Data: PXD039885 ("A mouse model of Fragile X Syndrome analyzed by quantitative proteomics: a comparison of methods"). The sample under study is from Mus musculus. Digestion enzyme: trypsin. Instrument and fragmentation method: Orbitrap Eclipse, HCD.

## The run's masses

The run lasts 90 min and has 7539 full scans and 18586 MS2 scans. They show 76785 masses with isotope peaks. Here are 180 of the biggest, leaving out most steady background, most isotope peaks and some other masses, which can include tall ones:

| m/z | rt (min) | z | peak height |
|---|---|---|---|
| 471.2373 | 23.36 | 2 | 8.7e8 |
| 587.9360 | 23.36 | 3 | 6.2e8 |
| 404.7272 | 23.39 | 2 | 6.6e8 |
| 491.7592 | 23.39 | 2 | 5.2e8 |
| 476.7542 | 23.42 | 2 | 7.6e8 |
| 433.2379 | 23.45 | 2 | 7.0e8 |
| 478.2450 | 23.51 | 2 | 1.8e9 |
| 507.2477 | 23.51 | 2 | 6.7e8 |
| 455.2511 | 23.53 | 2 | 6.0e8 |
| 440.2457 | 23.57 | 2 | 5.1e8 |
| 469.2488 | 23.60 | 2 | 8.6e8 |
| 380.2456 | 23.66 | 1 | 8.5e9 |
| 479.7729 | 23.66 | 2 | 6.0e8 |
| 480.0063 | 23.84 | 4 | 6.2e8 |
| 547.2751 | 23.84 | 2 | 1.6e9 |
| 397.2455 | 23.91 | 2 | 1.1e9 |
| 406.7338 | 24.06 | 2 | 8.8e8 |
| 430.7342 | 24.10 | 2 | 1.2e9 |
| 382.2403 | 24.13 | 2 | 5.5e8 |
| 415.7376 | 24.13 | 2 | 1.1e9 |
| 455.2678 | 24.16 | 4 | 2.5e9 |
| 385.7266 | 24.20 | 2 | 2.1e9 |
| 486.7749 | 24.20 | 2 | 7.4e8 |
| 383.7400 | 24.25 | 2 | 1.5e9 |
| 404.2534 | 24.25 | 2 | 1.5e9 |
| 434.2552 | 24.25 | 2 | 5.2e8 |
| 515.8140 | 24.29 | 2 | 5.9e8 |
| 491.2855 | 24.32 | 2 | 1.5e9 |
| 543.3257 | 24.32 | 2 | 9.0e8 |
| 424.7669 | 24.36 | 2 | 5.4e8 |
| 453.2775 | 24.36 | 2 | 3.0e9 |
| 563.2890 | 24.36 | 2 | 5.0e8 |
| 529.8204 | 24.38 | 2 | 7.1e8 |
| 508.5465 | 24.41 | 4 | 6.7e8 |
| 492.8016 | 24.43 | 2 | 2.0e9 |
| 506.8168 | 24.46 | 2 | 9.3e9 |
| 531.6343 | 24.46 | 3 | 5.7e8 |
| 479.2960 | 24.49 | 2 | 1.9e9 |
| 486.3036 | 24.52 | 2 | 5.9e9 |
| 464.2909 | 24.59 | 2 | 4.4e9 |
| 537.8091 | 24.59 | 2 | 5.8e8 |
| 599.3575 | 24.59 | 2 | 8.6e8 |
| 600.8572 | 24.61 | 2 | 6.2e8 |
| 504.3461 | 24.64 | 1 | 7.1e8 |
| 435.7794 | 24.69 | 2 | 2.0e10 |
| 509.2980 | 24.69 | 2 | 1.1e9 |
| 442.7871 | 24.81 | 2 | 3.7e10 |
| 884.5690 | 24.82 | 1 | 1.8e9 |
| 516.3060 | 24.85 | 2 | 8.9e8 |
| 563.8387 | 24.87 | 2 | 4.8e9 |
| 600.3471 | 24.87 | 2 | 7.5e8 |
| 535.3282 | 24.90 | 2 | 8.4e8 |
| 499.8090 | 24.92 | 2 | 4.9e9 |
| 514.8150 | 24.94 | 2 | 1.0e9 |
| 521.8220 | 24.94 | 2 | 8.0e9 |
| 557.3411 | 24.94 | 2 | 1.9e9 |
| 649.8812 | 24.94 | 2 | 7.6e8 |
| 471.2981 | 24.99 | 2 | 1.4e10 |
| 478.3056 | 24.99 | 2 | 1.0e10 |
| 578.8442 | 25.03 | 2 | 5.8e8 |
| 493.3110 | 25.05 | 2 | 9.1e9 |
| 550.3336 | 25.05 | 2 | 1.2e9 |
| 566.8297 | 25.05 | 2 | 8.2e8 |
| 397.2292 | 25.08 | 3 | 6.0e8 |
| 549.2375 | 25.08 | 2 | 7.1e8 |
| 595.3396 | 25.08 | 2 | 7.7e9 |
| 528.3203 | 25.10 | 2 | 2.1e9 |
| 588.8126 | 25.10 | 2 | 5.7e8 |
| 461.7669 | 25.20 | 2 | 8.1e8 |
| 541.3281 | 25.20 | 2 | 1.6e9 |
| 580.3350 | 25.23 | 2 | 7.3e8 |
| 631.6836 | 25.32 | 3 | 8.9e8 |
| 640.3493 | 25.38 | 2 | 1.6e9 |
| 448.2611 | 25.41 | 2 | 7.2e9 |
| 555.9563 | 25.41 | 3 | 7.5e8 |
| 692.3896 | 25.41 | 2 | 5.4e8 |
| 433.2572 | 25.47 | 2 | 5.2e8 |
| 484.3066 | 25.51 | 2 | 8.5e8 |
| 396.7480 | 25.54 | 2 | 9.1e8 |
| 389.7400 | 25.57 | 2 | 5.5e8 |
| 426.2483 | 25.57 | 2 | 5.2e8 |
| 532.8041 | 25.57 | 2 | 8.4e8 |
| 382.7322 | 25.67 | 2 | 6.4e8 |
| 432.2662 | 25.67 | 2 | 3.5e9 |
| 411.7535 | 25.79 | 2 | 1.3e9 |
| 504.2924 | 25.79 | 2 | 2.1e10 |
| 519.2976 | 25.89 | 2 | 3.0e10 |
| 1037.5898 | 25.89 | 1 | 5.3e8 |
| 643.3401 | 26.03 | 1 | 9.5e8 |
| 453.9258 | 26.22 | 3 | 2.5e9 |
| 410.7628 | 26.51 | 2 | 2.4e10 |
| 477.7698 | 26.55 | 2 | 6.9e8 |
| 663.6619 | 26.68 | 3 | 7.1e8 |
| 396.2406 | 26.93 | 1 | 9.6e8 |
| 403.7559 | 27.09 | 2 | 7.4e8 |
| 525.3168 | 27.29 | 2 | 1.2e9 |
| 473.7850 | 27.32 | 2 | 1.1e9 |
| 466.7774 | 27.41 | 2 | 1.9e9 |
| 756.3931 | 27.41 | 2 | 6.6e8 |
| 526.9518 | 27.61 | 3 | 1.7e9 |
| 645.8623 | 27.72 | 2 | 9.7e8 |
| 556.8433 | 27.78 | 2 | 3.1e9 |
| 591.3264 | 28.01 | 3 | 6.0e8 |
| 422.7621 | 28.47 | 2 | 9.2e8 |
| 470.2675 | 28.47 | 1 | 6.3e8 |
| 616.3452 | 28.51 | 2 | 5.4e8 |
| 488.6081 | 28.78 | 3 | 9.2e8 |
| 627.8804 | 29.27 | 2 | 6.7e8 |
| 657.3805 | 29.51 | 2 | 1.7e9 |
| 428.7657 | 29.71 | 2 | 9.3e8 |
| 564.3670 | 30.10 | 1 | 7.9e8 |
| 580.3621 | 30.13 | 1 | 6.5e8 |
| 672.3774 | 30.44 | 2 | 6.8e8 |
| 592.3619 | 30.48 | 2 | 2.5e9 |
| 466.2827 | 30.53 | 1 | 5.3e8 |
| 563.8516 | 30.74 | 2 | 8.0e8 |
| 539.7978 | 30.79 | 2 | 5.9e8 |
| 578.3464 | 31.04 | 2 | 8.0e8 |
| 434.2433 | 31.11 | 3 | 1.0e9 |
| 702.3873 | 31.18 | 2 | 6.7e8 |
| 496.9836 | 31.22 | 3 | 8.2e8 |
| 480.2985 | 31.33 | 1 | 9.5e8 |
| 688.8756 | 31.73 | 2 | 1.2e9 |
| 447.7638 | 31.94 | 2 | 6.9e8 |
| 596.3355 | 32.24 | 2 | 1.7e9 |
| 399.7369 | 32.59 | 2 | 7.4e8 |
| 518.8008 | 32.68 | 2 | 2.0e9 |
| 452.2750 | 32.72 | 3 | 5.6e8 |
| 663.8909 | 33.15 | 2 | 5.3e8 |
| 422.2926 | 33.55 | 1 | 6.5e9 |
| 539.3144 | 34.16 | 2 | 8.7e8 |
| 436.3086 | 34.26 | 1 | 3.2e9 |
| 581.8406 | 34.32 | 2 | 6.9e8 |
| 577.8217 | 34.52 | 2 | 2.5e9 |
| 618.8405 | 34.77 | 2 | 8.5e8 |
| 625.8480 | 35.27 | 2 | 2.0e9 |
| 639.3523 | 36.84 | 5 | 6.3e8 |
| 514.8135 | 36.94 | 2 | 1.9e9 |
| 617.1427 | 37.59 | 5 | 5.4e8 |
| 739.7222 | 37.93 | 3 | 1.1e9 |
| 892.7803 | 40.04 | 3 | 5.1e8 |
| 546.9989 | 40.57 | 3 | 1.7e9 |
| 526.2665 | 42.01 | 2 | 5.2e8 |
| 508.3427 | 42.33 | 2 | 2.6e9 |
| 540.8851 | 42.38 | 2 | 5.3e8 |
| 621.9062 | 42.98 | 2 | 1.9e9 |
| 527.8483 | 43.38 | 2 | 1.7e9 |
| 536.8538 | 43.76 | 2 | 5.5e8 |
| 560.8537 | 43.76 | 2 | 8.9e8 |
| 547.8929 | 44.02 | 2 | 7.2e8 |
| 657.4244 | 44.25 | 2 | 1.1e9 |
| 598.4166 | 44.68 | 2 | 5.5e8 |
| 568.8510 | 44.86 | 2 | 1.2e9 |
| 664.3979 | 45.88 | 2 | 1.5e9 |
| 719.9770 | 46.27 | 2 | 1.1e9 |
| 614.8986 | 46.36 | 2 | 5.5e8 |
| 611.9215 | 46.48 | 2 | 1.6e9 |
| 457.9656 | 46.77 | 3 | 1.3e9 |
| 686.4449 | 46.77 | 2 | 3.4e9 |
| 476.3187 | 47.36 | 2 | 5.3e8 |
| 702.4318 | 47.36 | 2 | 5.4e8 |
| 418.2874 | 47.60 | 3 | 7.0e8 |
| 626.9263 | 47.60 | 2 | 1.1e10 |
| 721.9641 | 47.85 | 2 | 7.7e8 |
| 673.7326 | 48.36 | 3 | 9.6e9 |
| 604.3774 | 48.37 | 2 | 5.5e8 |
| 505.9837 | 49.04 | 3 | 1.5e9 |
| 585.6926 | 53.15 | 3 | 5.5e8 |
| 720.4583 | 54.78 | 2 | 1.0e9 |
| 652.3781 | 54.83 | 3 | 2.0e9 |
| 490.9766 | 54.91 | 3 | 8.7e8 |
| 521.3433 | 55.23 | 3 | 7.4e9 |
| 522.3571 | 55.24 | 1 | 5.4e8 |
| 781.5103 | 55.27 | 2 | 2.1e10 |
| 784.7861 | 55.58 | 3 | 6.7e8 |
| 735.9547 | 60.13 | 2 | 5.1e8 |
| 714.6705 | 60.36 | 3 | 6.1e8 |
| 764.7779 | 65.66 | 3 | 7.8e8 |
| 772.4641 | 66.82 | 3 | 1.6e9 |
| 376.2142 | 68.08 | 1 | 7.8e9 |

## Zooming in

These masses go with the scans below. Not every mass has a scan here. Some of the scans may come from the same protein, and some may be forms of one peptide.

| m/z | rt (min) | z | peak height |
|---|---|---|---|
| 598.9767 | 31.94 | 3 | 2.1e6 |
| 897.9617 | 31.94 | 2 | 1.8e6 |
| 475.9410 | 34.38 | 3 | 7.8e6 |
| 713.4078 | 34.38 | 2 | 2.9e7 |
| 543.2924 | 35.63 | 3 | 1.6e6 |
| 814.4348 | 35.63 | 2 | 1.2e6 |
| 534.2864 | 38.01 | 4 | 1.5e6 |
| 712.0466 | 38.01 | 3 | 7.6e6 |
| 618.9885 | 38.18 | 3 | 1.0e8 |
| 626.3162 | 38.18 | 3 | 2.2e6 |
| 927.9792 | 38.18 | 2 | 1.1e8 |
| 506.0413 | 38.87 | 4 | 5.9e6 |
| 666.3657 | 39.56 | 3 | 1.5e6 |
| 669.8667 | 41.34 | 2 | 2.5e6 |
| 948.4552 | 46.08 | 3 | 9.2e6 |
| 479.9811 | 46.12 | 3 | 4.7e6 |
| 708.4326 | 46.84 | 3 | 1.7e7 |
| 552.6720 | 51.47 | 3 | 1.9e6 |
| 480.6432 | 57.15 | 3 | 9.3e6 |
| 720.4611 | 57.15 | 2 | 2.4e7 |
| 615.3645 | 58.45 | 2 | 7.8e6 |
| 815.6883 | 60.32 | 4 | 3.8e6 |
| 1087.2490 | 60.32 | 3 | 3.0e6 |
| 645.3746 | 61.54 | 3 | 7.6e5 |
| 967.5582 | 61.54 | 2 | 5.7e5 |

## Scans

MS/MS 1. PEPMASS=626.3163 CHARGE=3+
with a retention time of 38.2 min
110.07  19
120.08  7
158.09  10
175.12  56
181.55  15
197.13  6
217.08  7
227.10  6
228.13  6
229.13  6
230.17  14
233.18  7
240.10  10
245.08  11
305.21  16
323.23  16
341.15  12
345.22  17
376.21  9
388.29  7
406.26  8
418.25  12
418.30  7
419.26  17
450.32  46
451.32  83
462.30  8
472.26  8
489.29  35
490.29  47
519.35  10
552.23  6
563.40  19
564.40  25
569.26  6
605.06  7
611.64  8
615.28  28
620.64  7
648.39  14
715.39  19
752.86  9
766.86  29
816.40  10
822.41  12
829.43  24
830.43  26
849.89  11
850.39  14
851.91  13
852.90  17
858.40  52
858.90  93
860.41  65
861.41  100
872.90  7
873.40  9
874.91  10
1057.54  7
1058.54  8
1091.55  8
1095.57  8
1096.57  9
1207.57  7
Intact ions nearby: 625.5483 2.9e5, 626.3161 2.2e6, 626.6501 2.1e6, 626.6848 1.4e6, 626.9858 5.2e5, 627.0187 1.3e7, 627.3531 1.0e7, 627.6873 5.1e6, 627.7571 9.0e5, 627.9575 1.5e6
Match: (+304.21)-TLEQQENFSEVAR with a sodium ion in place of a proton (+21.982 Da); the site is not settled - weak
Annotation:
175.12	y(1)
345.22	y(3)
822.41	y(7)
615.28	y(10)++
406.26	b(1)
519.35	b(2)
648.39	b(3)
158.09	y(1)-NH3
229.13	y(2)-NH3
620.64	parent-NH3+++
120.08	imm F
305.21	whole tag

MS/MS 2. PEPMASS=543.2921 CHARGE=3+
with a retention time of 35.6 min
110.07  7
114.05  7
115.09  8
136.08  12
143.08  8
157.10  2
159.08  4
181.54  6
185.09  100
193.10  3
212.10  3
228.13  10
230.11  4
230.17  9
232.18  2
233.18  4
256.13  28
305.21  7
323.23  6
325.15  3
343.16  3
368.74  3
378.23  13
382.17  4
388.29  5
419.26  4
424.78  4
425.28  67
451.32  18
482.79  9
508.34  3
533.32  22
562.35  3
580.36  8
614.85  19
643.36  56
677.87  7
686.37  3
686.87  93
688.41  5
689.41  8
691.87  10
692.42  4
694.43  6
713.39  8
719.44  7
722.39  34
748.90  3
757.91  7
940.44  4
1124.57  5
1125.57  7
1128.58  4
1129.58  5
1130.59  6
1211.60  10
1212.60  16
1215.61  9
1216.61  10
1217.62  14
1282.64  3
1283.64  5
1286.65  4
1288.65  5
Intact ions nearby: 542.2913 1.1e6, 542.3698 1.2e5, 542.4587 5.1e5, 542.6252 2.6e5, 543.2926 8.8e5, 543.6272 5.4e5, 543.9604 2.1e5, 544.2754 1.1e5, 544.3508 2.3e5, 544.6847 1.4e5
Match: (+42.01)-AAASGYTDLREK(+304.21) - very strong
Annotation:
451.32	y(1)
580.36	y(2)
368.74	y(3)++
425.28	y(4)++
482.79	y(5)++
533.32	y(6)++
614.85	y(7)++
643.36	y(8)++
686.87	y(9)++
722.39	y(10)++
757.91	y(11)++
114.05	b(1)
185.09	b(2)
256.13	b(3)
343.16	b(4)
562.35	y(2)-H2O
719.44	y(3)-NH3
677.87	y(9)-H2O++
713.39	y(10)-H2O++
748.90	y(11)-H2O++
325.15	b(4)-H2O
382.17	b(5)-H2O
157.10	a(2)
228.13	a(3)
115.09	int AA-CO
143.08	int AA
159.08	int AS
212.10	int AAS-H2O
230.11	int AAS
136.08	imm Y
305.21	whole tag

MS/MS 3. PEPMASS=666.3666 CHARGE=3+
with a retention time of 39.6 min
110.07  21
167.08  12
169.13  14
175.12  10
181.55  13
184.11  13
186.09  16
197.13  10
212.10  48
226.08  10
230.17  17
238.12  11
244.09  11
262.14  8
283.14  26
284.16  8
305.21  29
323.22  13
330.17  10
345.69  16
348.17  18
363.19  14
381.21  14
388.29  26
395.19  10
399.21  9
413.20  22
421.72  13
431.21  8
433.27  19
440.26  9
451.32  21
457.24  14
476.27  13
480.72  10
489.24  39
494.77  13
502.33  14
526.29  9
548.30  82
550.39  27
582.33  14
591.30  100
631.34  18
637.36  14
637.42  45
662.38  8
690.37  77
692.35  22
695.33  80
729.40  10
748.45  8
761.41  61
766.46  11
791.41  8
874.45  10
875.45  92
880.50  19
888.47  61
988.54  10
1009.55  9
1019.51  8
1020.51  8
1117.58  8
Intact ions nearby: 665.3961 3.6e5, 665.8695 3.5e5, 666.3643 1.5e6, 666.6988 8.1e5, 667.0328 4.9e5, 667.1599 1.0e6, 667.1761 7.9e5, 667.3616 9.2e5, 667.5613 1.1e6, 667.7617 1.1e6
Match: (+304.21)-NGDVANLENESK(+304.21)V - very strong
Annotation:
550.39	y(2)
637.42	y(3)
766.46	y(4)
880.50	y(5)
1009.55	y(6)
476.27	b(2)
591.30	b(3)
690.37	b(4)
761.41	b(5)
875.45	b(6)
988.54	b(7)
1117.58	b(8)
748.45	y(4)-H2O
662.38	a(4)
305.21	whole tag

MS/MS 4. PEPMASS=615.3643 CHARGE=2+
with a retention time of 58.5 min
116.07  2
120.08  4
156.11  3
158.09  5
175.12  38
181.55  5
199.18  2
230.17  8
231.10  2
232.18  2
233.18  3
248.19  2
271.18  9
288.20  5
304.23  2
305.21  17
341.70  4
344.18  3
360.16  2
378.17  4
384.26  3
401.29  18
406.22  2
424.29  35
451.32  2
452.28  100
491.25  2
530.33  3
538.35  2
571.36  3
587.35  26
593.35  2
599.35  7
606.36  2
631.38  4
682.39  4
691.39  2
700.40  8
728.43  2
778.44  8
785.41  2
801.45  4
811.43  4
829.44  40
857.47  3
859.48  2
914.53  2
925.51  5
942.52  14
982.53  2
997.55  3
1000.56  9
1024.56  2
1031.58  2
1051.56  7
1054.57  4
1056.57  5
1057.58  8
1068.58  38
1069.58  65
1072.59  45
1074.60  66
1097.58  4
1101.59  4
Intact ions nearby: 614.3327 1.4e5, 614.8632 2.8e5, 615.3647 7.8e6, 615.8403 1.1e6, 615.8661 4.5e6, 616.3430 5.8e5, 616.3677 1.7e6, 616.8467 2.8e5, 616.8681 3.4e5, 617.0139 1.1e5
Match: (+304.21)-FFTEILR - very strong
Annotation:
175.12	y(1)
288.20	y(2)
401.29	y(3)
530.33	y(4)
631.38	y(5)
778.44	y(6)
452.28	b(1)
599.35	b(2)
700.40	b(3)
829.44	b(4)
942.52	b(5)
158.09	y(1)-NH3
271.18	y(2)-NH3
384.26	y(3)-NH3
682.39	b(3)-H2O
811.43	b(4)-H2O
424.29	a(1)
571.36	a(2)
801.45	a(4)
914.53	a(5)
606.36	parent-H2O++
231.10	int TE
344.18	int TEI
360.16	int FTE-H2O
378.17	int FTE
491.25	int FTEI
120.08	imm F
305.21	whole tag

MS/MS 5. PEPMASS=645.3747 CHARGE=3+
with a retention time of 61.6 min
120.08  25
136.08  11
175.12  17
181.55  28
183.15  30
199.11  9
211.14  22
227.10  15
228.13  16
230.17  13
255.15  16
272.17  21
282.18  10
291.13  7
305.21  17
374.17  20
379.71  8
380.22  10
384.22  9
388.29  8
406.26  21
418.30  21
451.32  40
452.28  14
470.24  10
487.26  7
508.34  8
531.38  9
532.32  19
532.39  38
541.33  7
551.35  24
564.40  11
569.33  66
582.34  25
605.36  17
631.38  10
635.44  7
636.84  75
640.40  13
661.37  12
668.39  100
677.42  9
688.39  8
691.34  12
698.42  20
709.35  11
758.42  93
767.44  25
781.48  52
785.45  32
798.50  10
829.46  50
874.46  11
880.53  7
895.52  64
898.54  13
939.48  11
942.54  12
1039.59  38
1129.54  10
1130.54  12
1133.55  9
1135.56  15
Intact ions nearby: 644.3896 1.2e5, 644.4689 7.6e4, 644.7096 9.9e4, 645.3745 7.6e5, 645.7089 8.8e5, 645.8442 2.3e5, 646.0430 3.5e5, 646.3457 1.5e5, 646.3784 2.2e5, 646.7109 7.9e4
Match: (+304.21)-TYVLNPLAPEFIPR - very strong
Annotation:
175.12	y(1)
272.17	y(2)
532.32	y(4)
661.37	y(5)
758.42	y(6)
379.71	y(6)++
829.46	y(7)
942.54	y(8)
1039.59	y(9)
406.26	b(1)
569.33	b(2)
668.39	b(3)
781.48	b(4)
895.52	b(5)
255.15	y(2)-NH3
541.33	a(2)
640.40	a(3)
183.15	int PL-CO
199.11	int PE-CO
211.14	int PL
227.10	int PE
228.13	int LN
282.18	int PLA
374.17	int PEF
487.26	int PEFI
120.08	imm F
136.08	imm Y
305.21	whole tag
Probable co-eluting peptide: (+304.21)-TVTAM(+15.99)DVVYALK(+304.21) [z=3] - y(1) 451.32, y(2) 564.40, y(3) 635.44, b(4) 677.42, y(4) 798.50, b(6) 939.48

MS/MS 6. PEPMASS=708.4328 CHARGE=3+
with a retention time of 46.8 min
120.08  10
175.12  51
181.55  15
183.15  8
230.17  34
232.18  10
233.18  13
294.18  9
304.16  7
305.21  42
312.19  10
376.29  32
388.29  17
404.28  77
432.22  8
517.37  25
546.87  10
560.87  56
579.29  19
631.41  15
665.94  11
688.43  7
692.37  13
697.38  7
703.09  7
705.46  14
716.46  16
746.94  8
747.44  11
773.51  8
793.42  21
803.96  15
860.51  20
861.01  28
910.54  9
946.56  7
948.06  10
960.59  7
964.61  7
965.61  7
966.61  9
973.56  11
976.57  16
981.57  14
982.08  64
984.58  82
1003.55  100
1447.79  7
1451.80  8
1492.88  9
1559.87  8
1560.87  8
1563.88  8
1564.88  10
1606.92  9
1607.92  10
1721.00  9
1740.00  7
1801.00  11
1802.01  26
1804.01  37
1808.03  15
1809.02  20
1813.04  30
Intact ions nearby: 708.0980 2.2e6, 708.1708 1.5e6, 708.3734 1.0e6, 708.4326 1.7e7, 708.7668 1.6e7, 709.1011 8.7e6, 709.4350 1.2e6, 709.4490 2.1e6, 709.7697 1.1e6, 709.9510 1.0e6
Match: (+304.21)-VINGK(+304.21)PITIFQER - very strong
Annotation:
175.12	y(1)
304.16	y(2)
432.22	y(3)
579.29	y(4)
692.37	y(5)
793.42	y(6)
1003.55	y(8)
1492.88	y(10)
746.94	y(10)++
1606.92	y(11)
803.96	y(11)++
860.51	y(12)++
404.28	b(1)
517.37	b(2)
631.41	b(3)
688.43	b(4)
560.87	b(5)++
665.94	b(7)++
716.46	b(8)++
376.29	a(1)
294.18	int PIT-H2O
312.19	int PIT
120.08	imm F
305.21	whole tag
747.44	y(10)++ isotope
861.01	y(12)++ isotope
1607.92	y(11) isotope

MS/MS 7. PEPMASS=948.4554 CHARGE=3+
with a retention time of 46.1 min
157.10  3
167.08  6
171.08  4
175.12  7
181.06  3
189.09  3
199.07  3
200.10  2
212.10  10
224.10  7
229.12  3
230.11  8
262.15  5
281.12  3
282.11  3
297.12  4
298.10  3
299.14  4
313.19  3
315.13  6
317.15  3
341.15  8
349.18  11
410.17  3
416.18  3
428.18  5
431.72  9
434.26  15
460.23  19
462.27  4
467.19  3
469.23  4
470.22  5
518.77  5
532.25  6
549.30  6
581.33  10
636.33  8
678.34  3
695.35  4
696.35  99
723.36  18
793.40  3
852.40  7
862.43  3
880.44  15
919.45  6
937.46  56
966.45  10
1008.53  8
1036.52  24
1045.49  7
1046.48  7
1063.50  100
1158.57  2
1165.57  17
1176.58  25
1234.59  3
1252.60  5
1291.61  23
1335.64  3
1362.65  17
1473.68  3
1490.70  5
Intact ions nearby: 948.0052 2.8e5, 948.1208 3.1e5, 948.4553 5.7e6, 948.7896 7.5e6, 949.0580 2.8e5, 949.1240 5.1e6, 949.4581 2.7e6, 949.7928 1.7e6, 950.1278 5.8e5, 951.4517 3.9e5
Match: (+304.21)-EFDPSGVESTQADLPNESSSLSSR - very strong
Annotation:
175.12	y(1)
262.15	y(2)
349.18	y(3)
462.27	y(4)
549.30	y(5)
636.33	y(6)
723.36	y(7)
852.40	y(8)
966.45	y(9)
1063.50	y(10)
532.25	y(10)++
1176.58	y(11)
1291.61	y(12)
1362.65	y(13)
1490.70	y(14)
434.26	b(1)
581.33	b(2)
696.35	b(3)
793.40	b(4)
880.44	b(5)
937.46	b(6)
1036.52	b(7)
1165.57	b(8)
1252.60	b(9)
1045.49	y(10)-H2O
1046.48	y(10)-NH3
1158.57	y(11)-H2O
1473.68	y(14)-NH3
678.34	b(3)-H2O
862.43	b(5)-H2O
919.45	b(6)-H2O
1234.59	b(9)-H2O
1335.64	b(10)-H2O
1008.53	a(7)
157.10	int GV
171.08	int ST-H2O
189.09	int ST
200.10	int QA
212.10	int PN
229.12	int VE
230.11	int TQ
299.14	int STQ-H2O
315.13	int QAD
317.15	int STQ
341.15	int PNE
416.18	int TQAD
428.18	int PNES
470.22	int PSGVE

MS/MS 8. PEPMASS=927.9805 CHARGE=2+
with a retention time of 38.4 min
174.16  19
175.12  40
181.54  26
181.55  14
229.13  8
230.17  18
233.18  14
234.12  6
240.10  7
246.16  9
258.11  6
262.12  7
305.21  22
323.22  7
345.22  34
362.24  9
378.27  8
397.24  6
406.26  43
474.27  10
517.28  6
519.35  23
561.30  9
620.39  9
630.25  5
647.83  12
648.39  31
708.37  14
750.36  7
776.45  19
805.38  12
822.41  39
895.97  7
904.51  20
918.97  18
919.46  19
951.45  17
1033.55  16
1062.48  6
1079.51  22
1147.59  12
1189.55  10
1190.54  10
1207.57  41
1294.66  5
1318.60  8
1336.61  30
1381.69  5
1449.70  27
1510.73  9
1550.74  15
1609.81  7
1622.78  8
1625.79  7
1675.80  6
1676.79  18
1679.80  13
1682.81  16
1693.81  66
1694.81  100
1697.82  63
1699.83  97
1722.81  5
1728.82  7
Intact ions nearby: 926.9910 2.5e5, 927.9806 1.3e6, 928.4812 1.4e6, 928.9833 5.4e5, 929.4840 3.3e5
Match: (+304.21)-TLEQQENFSEVAR - very strong
Annotation:
175.12	y(1)
246.16	y(2)
345.22	y(3)
474.27	y(4)
561.30	y(5)
708.37	y(6)
822.41	y(7)
951.45	y(8)
1079.51	y(9)
1207.57	y(10)
1336.61	y(11)
1449.70	y(12)
406.26	b(1)
519.35	b(2)
648.39	b(3)
776.45	b(4)
904.51	b(5)
1033.55	b(6)
1147.59	b(7)
1294.66	b(8)
1381.69	b(9)
1510.73	b(10)
1609.81	b(11)
229.13	y(2)-NH3
805.38	y(7)-NH3
1062.48	y(9)-NH3
1189.55	y(10)-H2O
1190.54	y(10)-NH3
1318.60	y(11)-H2O
378.27	a(1)
620.39	a(3)
918.97	parent-H2O++
919.46	parent-NH3++
234.12	int NF-CO
240.10	int EQ-H2O
258.11	int EQ
262.12	int NF
305.21	whole tag

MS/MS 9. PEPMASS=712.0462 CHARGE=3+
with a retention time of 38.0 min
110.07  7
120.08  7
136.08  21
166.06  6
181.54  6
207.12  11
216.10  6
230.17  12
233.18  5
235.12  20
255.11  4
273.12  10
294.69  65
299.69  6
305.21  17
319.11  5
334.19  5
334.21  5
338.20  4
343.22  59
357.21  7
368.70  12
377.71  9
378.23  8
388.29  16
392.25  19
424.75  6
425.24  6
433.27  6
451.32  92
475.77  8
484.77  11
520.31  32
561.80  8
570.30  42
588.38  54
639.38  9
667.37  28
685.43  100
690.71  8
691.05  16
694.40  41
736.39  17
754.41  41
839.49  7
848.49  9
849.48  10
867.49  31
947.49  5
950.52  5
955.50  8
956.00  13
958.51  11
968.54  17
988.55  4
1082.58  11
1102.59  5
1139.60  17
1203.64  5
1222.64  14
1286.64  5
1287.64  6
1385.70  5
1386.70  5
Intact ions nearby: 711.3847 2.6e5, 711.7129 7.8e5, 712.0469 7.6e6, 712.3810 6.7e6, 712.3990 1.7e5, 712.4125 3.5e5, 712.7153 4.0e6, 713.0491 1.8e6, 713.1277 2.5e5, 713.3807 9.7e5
Match: (+304.21)-SQFSLTNGM(+15.99)YPHK(+304.21) - very strong
Annotation:
451.32	y(1)
588.38	y(2)
294.69	y(2)++
685.43	y(3)
343.22	y(3)++
848.49	y(4)
424.75	y(4)++
392.25	b(1)
520.31	b(2)
667.37	b(3)
754.41	b(4)
867.49	b(5)
968.54	b(6)
1082.58	b(7)
1139.60	b(8)
1286.64	b(9)
988.55	y(6)-CH4SO
1102.59	y(7)-CH4SO
1203.64	y(8)-CH4SO
736.39	b(4)-H2O
849.48	b(5)-H2O
950.52	b(6)-H2O
1222.64	b(9)-CH4SO
1385.70	b(10)-CH4SO
639.38	a(3)
839.49	a(5)
690.71	parent-CH4SO+++
207.12	int PH-CO
216.10	int TN
235.12	int PH
255.11	int TNG-H2O
273.12	int TNG
319.11	int NGM(+15.99)
110.07	imm H
120.08	imm F
136.08	imm Y
305.21	whole tag
691.05	parent-CH4SO+++ isotope
1287.64	b(9) isotope
1386.70	b(10)-CH4SO isotope

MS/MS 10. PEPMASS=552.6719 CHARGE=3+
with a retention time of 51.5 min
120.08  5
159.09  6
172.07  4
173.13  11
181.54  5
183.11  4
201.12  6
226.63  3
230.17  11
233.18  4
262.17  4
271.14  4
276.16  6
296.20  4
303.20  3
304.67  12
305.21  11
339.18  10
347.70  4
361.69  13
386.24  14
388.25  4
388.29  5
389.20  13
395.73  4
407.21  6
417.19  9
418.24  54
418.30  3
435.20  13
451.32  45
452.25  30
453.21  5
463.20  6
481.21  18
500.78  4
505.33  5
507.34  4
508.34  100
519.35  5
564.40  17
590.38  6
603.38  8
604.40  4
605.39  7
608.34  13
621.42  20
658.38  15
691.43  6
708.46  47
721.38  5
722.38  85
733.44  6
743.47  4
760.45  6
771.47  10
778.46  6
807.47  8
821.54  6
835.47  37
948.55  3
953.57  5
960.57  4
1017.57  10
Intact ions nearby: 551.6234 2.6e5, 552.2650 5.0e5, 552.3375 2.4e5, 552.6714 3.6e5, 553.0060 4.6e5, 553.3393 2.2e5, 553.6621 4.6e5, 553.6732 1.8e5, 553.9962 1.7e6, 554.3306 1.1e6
Match: (+304.21)-M(+15.99)VGNLLSLGK(+304.21) - very strong
Annotation:
451.32	y(1)
508.34	y(2)
621.42	y(3)
708.46	y(4)
821.54	y(5)
452.25	b(1)
608.34	b(3)
722.38	b(4)
835.47	b(5)
948.55	b(6)
604.40	y(3)-NH3
691.43	y(4)-NH3
658.38	b(4)-CH4SO
771.47	b(5)-CH4SO
1017.57	b(7)-H2O
807.47	a(5)
172.07	int GN
173.13	int LS-CO
183.11	int LS-H2O
201.12	int LS
271.14	int VGN
305.21	whole tag

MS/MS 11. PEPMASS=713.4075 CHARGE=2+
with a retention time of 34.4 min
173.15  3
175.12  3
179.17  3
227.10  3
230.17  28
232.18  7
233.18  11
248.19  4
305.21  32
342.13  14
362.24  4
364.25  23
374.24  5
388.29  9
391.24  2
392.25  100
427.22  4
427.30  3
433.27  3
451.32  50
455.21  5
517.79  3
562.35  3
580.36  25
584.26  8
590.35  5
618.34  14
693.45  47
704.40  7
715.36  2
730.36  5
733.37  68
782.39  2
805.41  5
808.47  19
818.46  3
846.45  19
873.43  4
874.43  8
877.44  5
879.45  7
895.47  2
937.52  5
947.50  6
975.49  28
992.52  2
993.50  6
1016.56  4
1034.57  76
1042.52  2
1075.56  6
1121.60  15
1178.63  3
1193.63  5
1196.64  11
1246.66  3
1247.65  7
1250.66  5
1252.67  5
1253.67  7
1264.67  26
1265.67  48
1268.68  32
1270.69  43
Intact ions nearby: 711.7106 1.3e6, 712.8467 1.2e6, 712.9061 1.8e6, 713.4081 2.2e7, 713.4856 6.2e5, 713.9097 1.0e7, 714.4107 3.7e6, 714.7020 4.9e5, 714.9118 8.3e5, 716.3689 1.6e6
Match: (+304.21)-SPEDLEK(+304.21) - very strong
Annotation:
451.32	y(1)
580.36	y(2)
693.45	y(3)
808.47	y(4)
937.52	y(5)
1034.57	y(6)
517.79	y(6)++
392.25	b(1)
618.34	b(3)
733.37	b(4)
846.45	b(5)
975.49	b(6)
562.35	y(2)-H2O
1016.56	y(6)-H2O
715.36	b(4)-H2O
364.25	a(1)
590.35	a(3)
818.46	a(5)
947.50	a(6)
704.40	parent-H2O++
227.10	int PE
342.13	int PED
455.21	int PEDL
584.26	int PEDLE
305.21	whole tag

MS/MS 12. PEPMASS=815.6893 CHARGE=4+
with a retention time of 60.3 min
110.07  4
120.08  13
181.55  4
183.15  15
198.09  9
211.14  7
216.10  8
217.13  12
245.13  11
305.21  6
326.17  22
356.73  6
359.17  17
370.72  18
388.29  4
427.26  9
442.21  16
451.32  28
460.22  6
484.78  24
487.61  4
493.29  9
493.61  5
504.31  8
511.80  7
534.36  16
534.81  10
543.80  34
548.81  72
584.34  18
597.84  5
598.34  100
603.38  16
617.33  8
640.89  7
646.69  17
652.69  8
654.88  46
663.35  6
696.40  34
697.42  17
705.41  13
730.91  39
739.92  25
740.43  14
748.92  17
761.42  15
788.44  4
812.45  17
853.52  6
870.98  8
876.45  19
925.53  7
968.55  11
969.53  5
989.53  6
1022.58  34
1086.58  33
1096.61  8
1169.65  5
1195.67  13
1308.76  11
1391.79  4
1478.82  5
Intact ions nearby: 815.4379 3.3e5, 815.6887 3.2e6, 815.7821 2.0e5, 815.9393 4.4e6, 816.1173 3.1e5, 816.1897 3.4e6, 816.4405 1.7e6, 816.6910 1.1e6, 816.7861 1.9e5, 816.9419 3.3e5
Match: (+304.21)-AQVHLDQVITSPFNTAFPLDYM(+15.99)K(+304.21) - very strong
Annotation:
451.32	y(1)
761.42	y(3)
876.45	y(4)
989.53	y(5)
1086.58	y(6)
543.80	y(6)++
617.33	y(7)++
504.31	b(2)
603.38	b(3)
370.72	b(4)++
853.52	b(5)
427.26	b(5)++
968.55	b(6)
484.78	b(6)++
1096.61	b(7)
548.81	b(7)++
1195.67	b(8)
598.34	b(8)++
1308.76	b(9)
654.88	b(9)++
705.41	b(10)++
748.92	b(11)++
870.98	b(13)++
534.36	y(2)-CH4SO
697.42	y(3)-CH4SO
812.45	y(4)-CH4SO
925.53	y(5)-CH4SO
1022.58	y(6)-CH4SO
511.80	y(6)-CH4SO++
1169.65	y(7)-CH4SO
1391.79	b(10)-H2O
696.40	b(10)-H2O++
1478.82	b(11)-H2O
739.92	b(11)-H2O++
788.44	b(12)-H2O++
969.53	b(15)-H2O++
183.15	int PL-CO
198.09	int NT-H2O
211.14	int PL
216.10	int NT
217.13	int PF-CO
245.13	int PF
326.17	int PLD
359.17	int PFN
460.22	int PFNT
110.07	imm H
120.08	imm F
305.21	whole tag

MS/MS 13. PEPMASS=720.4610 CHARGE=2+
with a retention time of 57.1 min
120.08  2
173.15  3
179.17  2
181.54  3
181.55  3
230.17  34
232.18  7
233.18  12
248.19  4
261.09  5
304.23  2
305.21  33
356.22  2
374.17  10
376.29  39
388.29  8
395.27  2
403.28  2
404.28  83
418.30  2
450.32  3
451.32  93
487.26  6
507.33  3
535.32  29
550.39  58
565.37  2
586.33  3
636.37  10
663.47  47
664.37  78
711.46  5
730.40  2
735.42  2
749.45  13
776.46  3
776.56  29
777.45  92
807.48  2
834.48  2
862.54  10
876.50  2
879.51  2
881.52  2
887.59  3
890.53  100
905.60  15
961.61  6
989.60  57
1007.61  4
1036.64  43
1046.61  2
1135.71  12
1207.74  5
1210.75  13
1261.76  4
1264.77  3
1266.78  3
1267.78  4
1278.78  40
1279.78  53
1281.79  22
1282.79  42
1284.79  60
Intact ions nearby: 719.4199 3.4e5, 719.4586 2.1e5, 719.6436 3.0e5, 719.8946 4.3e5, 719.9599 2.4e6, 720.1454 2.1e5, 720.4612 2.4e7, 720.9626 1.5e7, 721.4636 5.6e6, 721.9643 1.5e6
Match: (+304.21)-VMELLVK(+304.21) - very strong
Annotation:
451.32	y(1)
550.39	y(2)
663.47	y(3)
776.56	y(4)
905.60	y(5)
1036.64	y(6)
404.28	b(1)
535.32	b(2)
664.37	b(3)
777.45	b(4)
890.53	b(5)
989.60	b(6)
887.59	y(5)-H2O
376.29	a(1)
507.33	a(2)
636.37	a(3)
749.45	a(4)
862.54	a(5)
961.61	a(6)
711.46	parent-H2O++
261.09	int ME
356.22	int ELL
374.17	int MEL
487.26	int MELL
305.21	whole tag

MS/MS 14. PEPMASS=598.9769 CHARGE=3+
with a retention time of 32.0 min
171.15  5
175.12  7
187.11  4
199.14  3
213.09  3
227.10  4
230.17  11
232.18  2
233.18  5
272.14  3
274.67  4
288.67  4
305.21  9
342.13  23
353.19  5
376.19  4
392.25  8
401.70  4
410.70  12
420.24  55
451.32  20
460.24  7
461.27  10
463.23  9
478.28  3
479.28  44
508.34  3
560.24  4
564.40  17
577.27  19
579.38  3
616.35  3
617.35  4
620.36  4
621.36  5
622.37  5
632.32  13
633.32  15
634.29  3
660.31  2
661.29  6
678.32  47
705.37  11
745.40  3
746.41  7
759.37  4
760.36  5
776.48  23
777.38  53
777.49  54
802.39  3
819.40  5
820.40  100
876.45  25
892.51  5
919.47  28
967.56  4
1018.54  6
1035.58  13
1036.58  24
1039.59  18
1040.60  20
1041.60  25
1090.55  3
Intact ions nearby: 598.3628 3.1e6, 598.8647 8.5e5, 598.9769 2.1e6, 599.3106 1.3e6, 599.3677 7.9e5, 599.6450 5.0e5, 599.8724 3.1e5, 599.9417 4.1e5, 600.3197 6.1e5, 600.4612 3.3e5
Match: (+304.21)-SSPEDVVVTNSSNR - very strong
Annotation:
175.12	y(1)
376.19	y(3)
463.23	y(4)
577.27	y(5)
678.32	y(6)
777.38	y(7)
876.45	y(8)
1090.55	y(10)
392.25	b(1)
479.28	b(2)
705.37	b(4)
820.40	b(5)
919.47	b(6)
1018.54	b(7)
272.14	y(2)-NH3
560.24	y(5)-NH3
660.31	y(6)-H2O
661.29	y(6)-NH3
759.37	y(7)-H2O
760.36	y(7)-NH3
461.27	b(2)-H2O
802.39	b(5)-H2O
171.15	int VV-CO
199.14	int VV
227.10	int PE
342.13	int PED
305.21	whole tag

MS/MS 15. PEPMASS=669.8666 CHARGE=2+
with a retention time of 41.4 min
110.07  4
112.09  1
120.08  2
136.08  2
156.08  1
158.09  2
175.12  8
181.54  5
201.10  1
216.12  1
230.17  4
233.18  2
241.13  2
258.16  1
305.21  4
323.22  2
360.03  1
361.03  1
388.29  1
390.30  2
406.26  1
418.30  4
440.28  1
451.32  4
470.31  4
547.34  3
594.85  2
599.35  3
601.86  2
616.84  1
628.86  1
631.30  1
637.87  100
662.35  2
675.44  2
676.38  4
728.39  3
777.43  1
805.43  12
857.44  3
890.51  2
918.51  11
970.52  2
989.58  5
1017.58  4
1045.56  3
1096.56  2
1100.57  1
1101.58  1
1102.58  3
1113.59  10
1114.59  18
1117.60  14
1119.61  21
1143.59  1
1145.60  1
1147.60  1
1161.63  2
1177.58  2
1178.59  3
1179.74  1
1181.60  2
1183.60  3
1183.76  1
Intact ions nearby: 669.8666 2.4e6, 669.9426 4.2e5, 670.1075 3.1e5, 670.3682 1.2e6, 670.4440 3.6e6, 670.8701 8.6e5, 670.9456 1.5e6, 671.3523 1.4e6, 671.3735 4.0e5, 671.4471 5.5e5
Match: (+304.21)-LEEELVM(+15.99)R - very strong
Annotation:
175.12	y(1)
418.30	b(1)
547.34	b(2)
676.38	b(3)
805.43	b(4)
918.51	b(5)
1017.58	b(6)
158.09	y(1)-NH3
258.16	y(2)-CH4SO
470.31	y(4)-CH4SO
599.35	y(5)-CH4SO
728.39	y(6)-CH4SO
857.44	y(7)-CH4SO
390.30	a(1)
777.43	a(4)
890.51	a(5)
989.58	a(6)
637.87	parent-CH4SO++
112.09	imm R-NH3
305.21	whole tag

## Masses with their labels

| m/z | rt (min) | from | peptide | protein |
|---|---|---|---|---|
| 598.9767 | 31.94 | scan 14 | (+304.21)-SSPEDVVVTNSSNR | Ank2 |
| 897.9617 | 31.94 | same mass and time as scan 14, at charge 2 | (+304.21)-SSPEDVVVTNSSNR | Ank2 |
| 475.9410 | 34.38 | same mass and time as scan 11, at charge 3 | (+304.21)-SPEDLEK(+304.21) | Ank2 (or a close relative) |
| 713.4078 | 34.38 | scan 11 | (+304.21)-SPEDLEK(+304.21) | Ank2 (or a close relative) |
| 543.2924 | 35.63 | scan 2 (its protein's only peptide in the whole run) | (+42.01)-AAASGYTDLREK(+304.21) | Alkbh5 (rests on one peptide) |
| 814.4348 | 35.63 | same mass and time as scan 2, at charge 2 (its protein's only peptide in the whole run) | (+42.01)-AAASGYTDLREK(+304.21) | Alkbh5 (rests on one peptide) |
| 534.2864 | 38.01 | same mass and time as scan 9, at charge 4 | (+304.21)-SQFSLTNGM(+15.99)YPHK(+304.21) | Rpl6 |
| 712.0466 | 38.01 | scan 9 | (+304.21)-SQFSLTNGM(+15.99)YPHK(+304.21) | Rpl6 |
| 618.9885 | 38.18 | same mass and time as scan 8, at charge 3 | (+304.21)-TLEQQENFSEVAR | Ank2 |
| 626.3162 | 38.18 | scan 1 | (+304.21)-TLEQQENFSEVAR with a sodium ion in place of a proton (+21.982 Da) (unlocalised) (only a guess) | Ank2, if the peptide is right |
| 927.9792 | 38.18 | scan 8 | (+304.21)-TLEQQENFSEVAR | Ank2 |
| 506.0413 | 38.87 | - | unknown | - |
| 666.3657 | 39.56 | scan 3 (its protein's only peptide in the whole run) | (+304.21)-NGDVANLENESK(+304.21)V | Kcnj6 (rests on one peptide) |
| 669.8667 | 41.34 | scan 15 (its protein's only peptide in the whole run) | (+304.21)-LEEELVM(+15.99)R | Map3k12 (rests on one peptide) |
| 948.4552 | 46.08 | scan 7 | (+304.21)-EFDPSGVESTQADLPNESSSLSSR | Ank2 |
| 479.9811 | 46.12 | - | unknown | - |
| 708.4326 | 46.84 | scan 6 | (+304.21)-VINGK(+304.21)PITIFQER | Gapdh |
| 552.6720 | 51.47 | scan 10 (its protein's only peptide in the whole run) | (+304.21)-M(+15.99)VGNLLSLGK(+304.21) | Fbxo21 (rests on one peptide) |
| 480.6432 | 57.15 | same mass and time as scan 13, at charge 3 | (+304.21)-VMELLVK(+304.21) | Ank2 |
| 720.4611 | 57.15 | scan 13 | (+304.21)-VMELLVK(+304.21) | Ank2 |
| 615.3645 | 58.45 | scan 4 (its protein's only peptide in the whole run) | (+304.21)-FFTEILR | Trappc12 (rests on one peptide) |
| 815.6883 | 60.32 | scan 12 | (+304.21)-AQVHLDQVITSPFNTAFPLDYM(+15.99)K(+304.21) | Ank2 |
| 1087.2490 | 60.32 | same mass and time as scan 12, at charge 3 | (+304.21)-AQVHLDQVITSPFNTAFPLDYM(+15.99)K(+304.21) | Ank2 |
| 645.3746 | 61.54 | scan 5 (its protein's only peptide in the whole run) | (+304.21)-TYVLNPLAPEFIPR | Helz (rests on one peptide) |
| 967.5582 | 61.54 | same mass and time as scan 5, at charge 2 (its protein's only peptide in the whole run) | (+304.21)-TYVLNPLAPEFIPR | Helz (rests on one peptide) |

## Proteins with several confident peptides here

- Scans 7, 8, 11, 12, 13 and 14: 6 peptides of Ankyrin-2 (Ank2, Q8C8R3). These scans cover residues 413-419, 1097-1103, 1324-1336, 2125-2147, 2786-2809 and 2923-2936 of its 3898 residues. 1 of the peptides could also come from a close relative. Scan 1 may belong here too.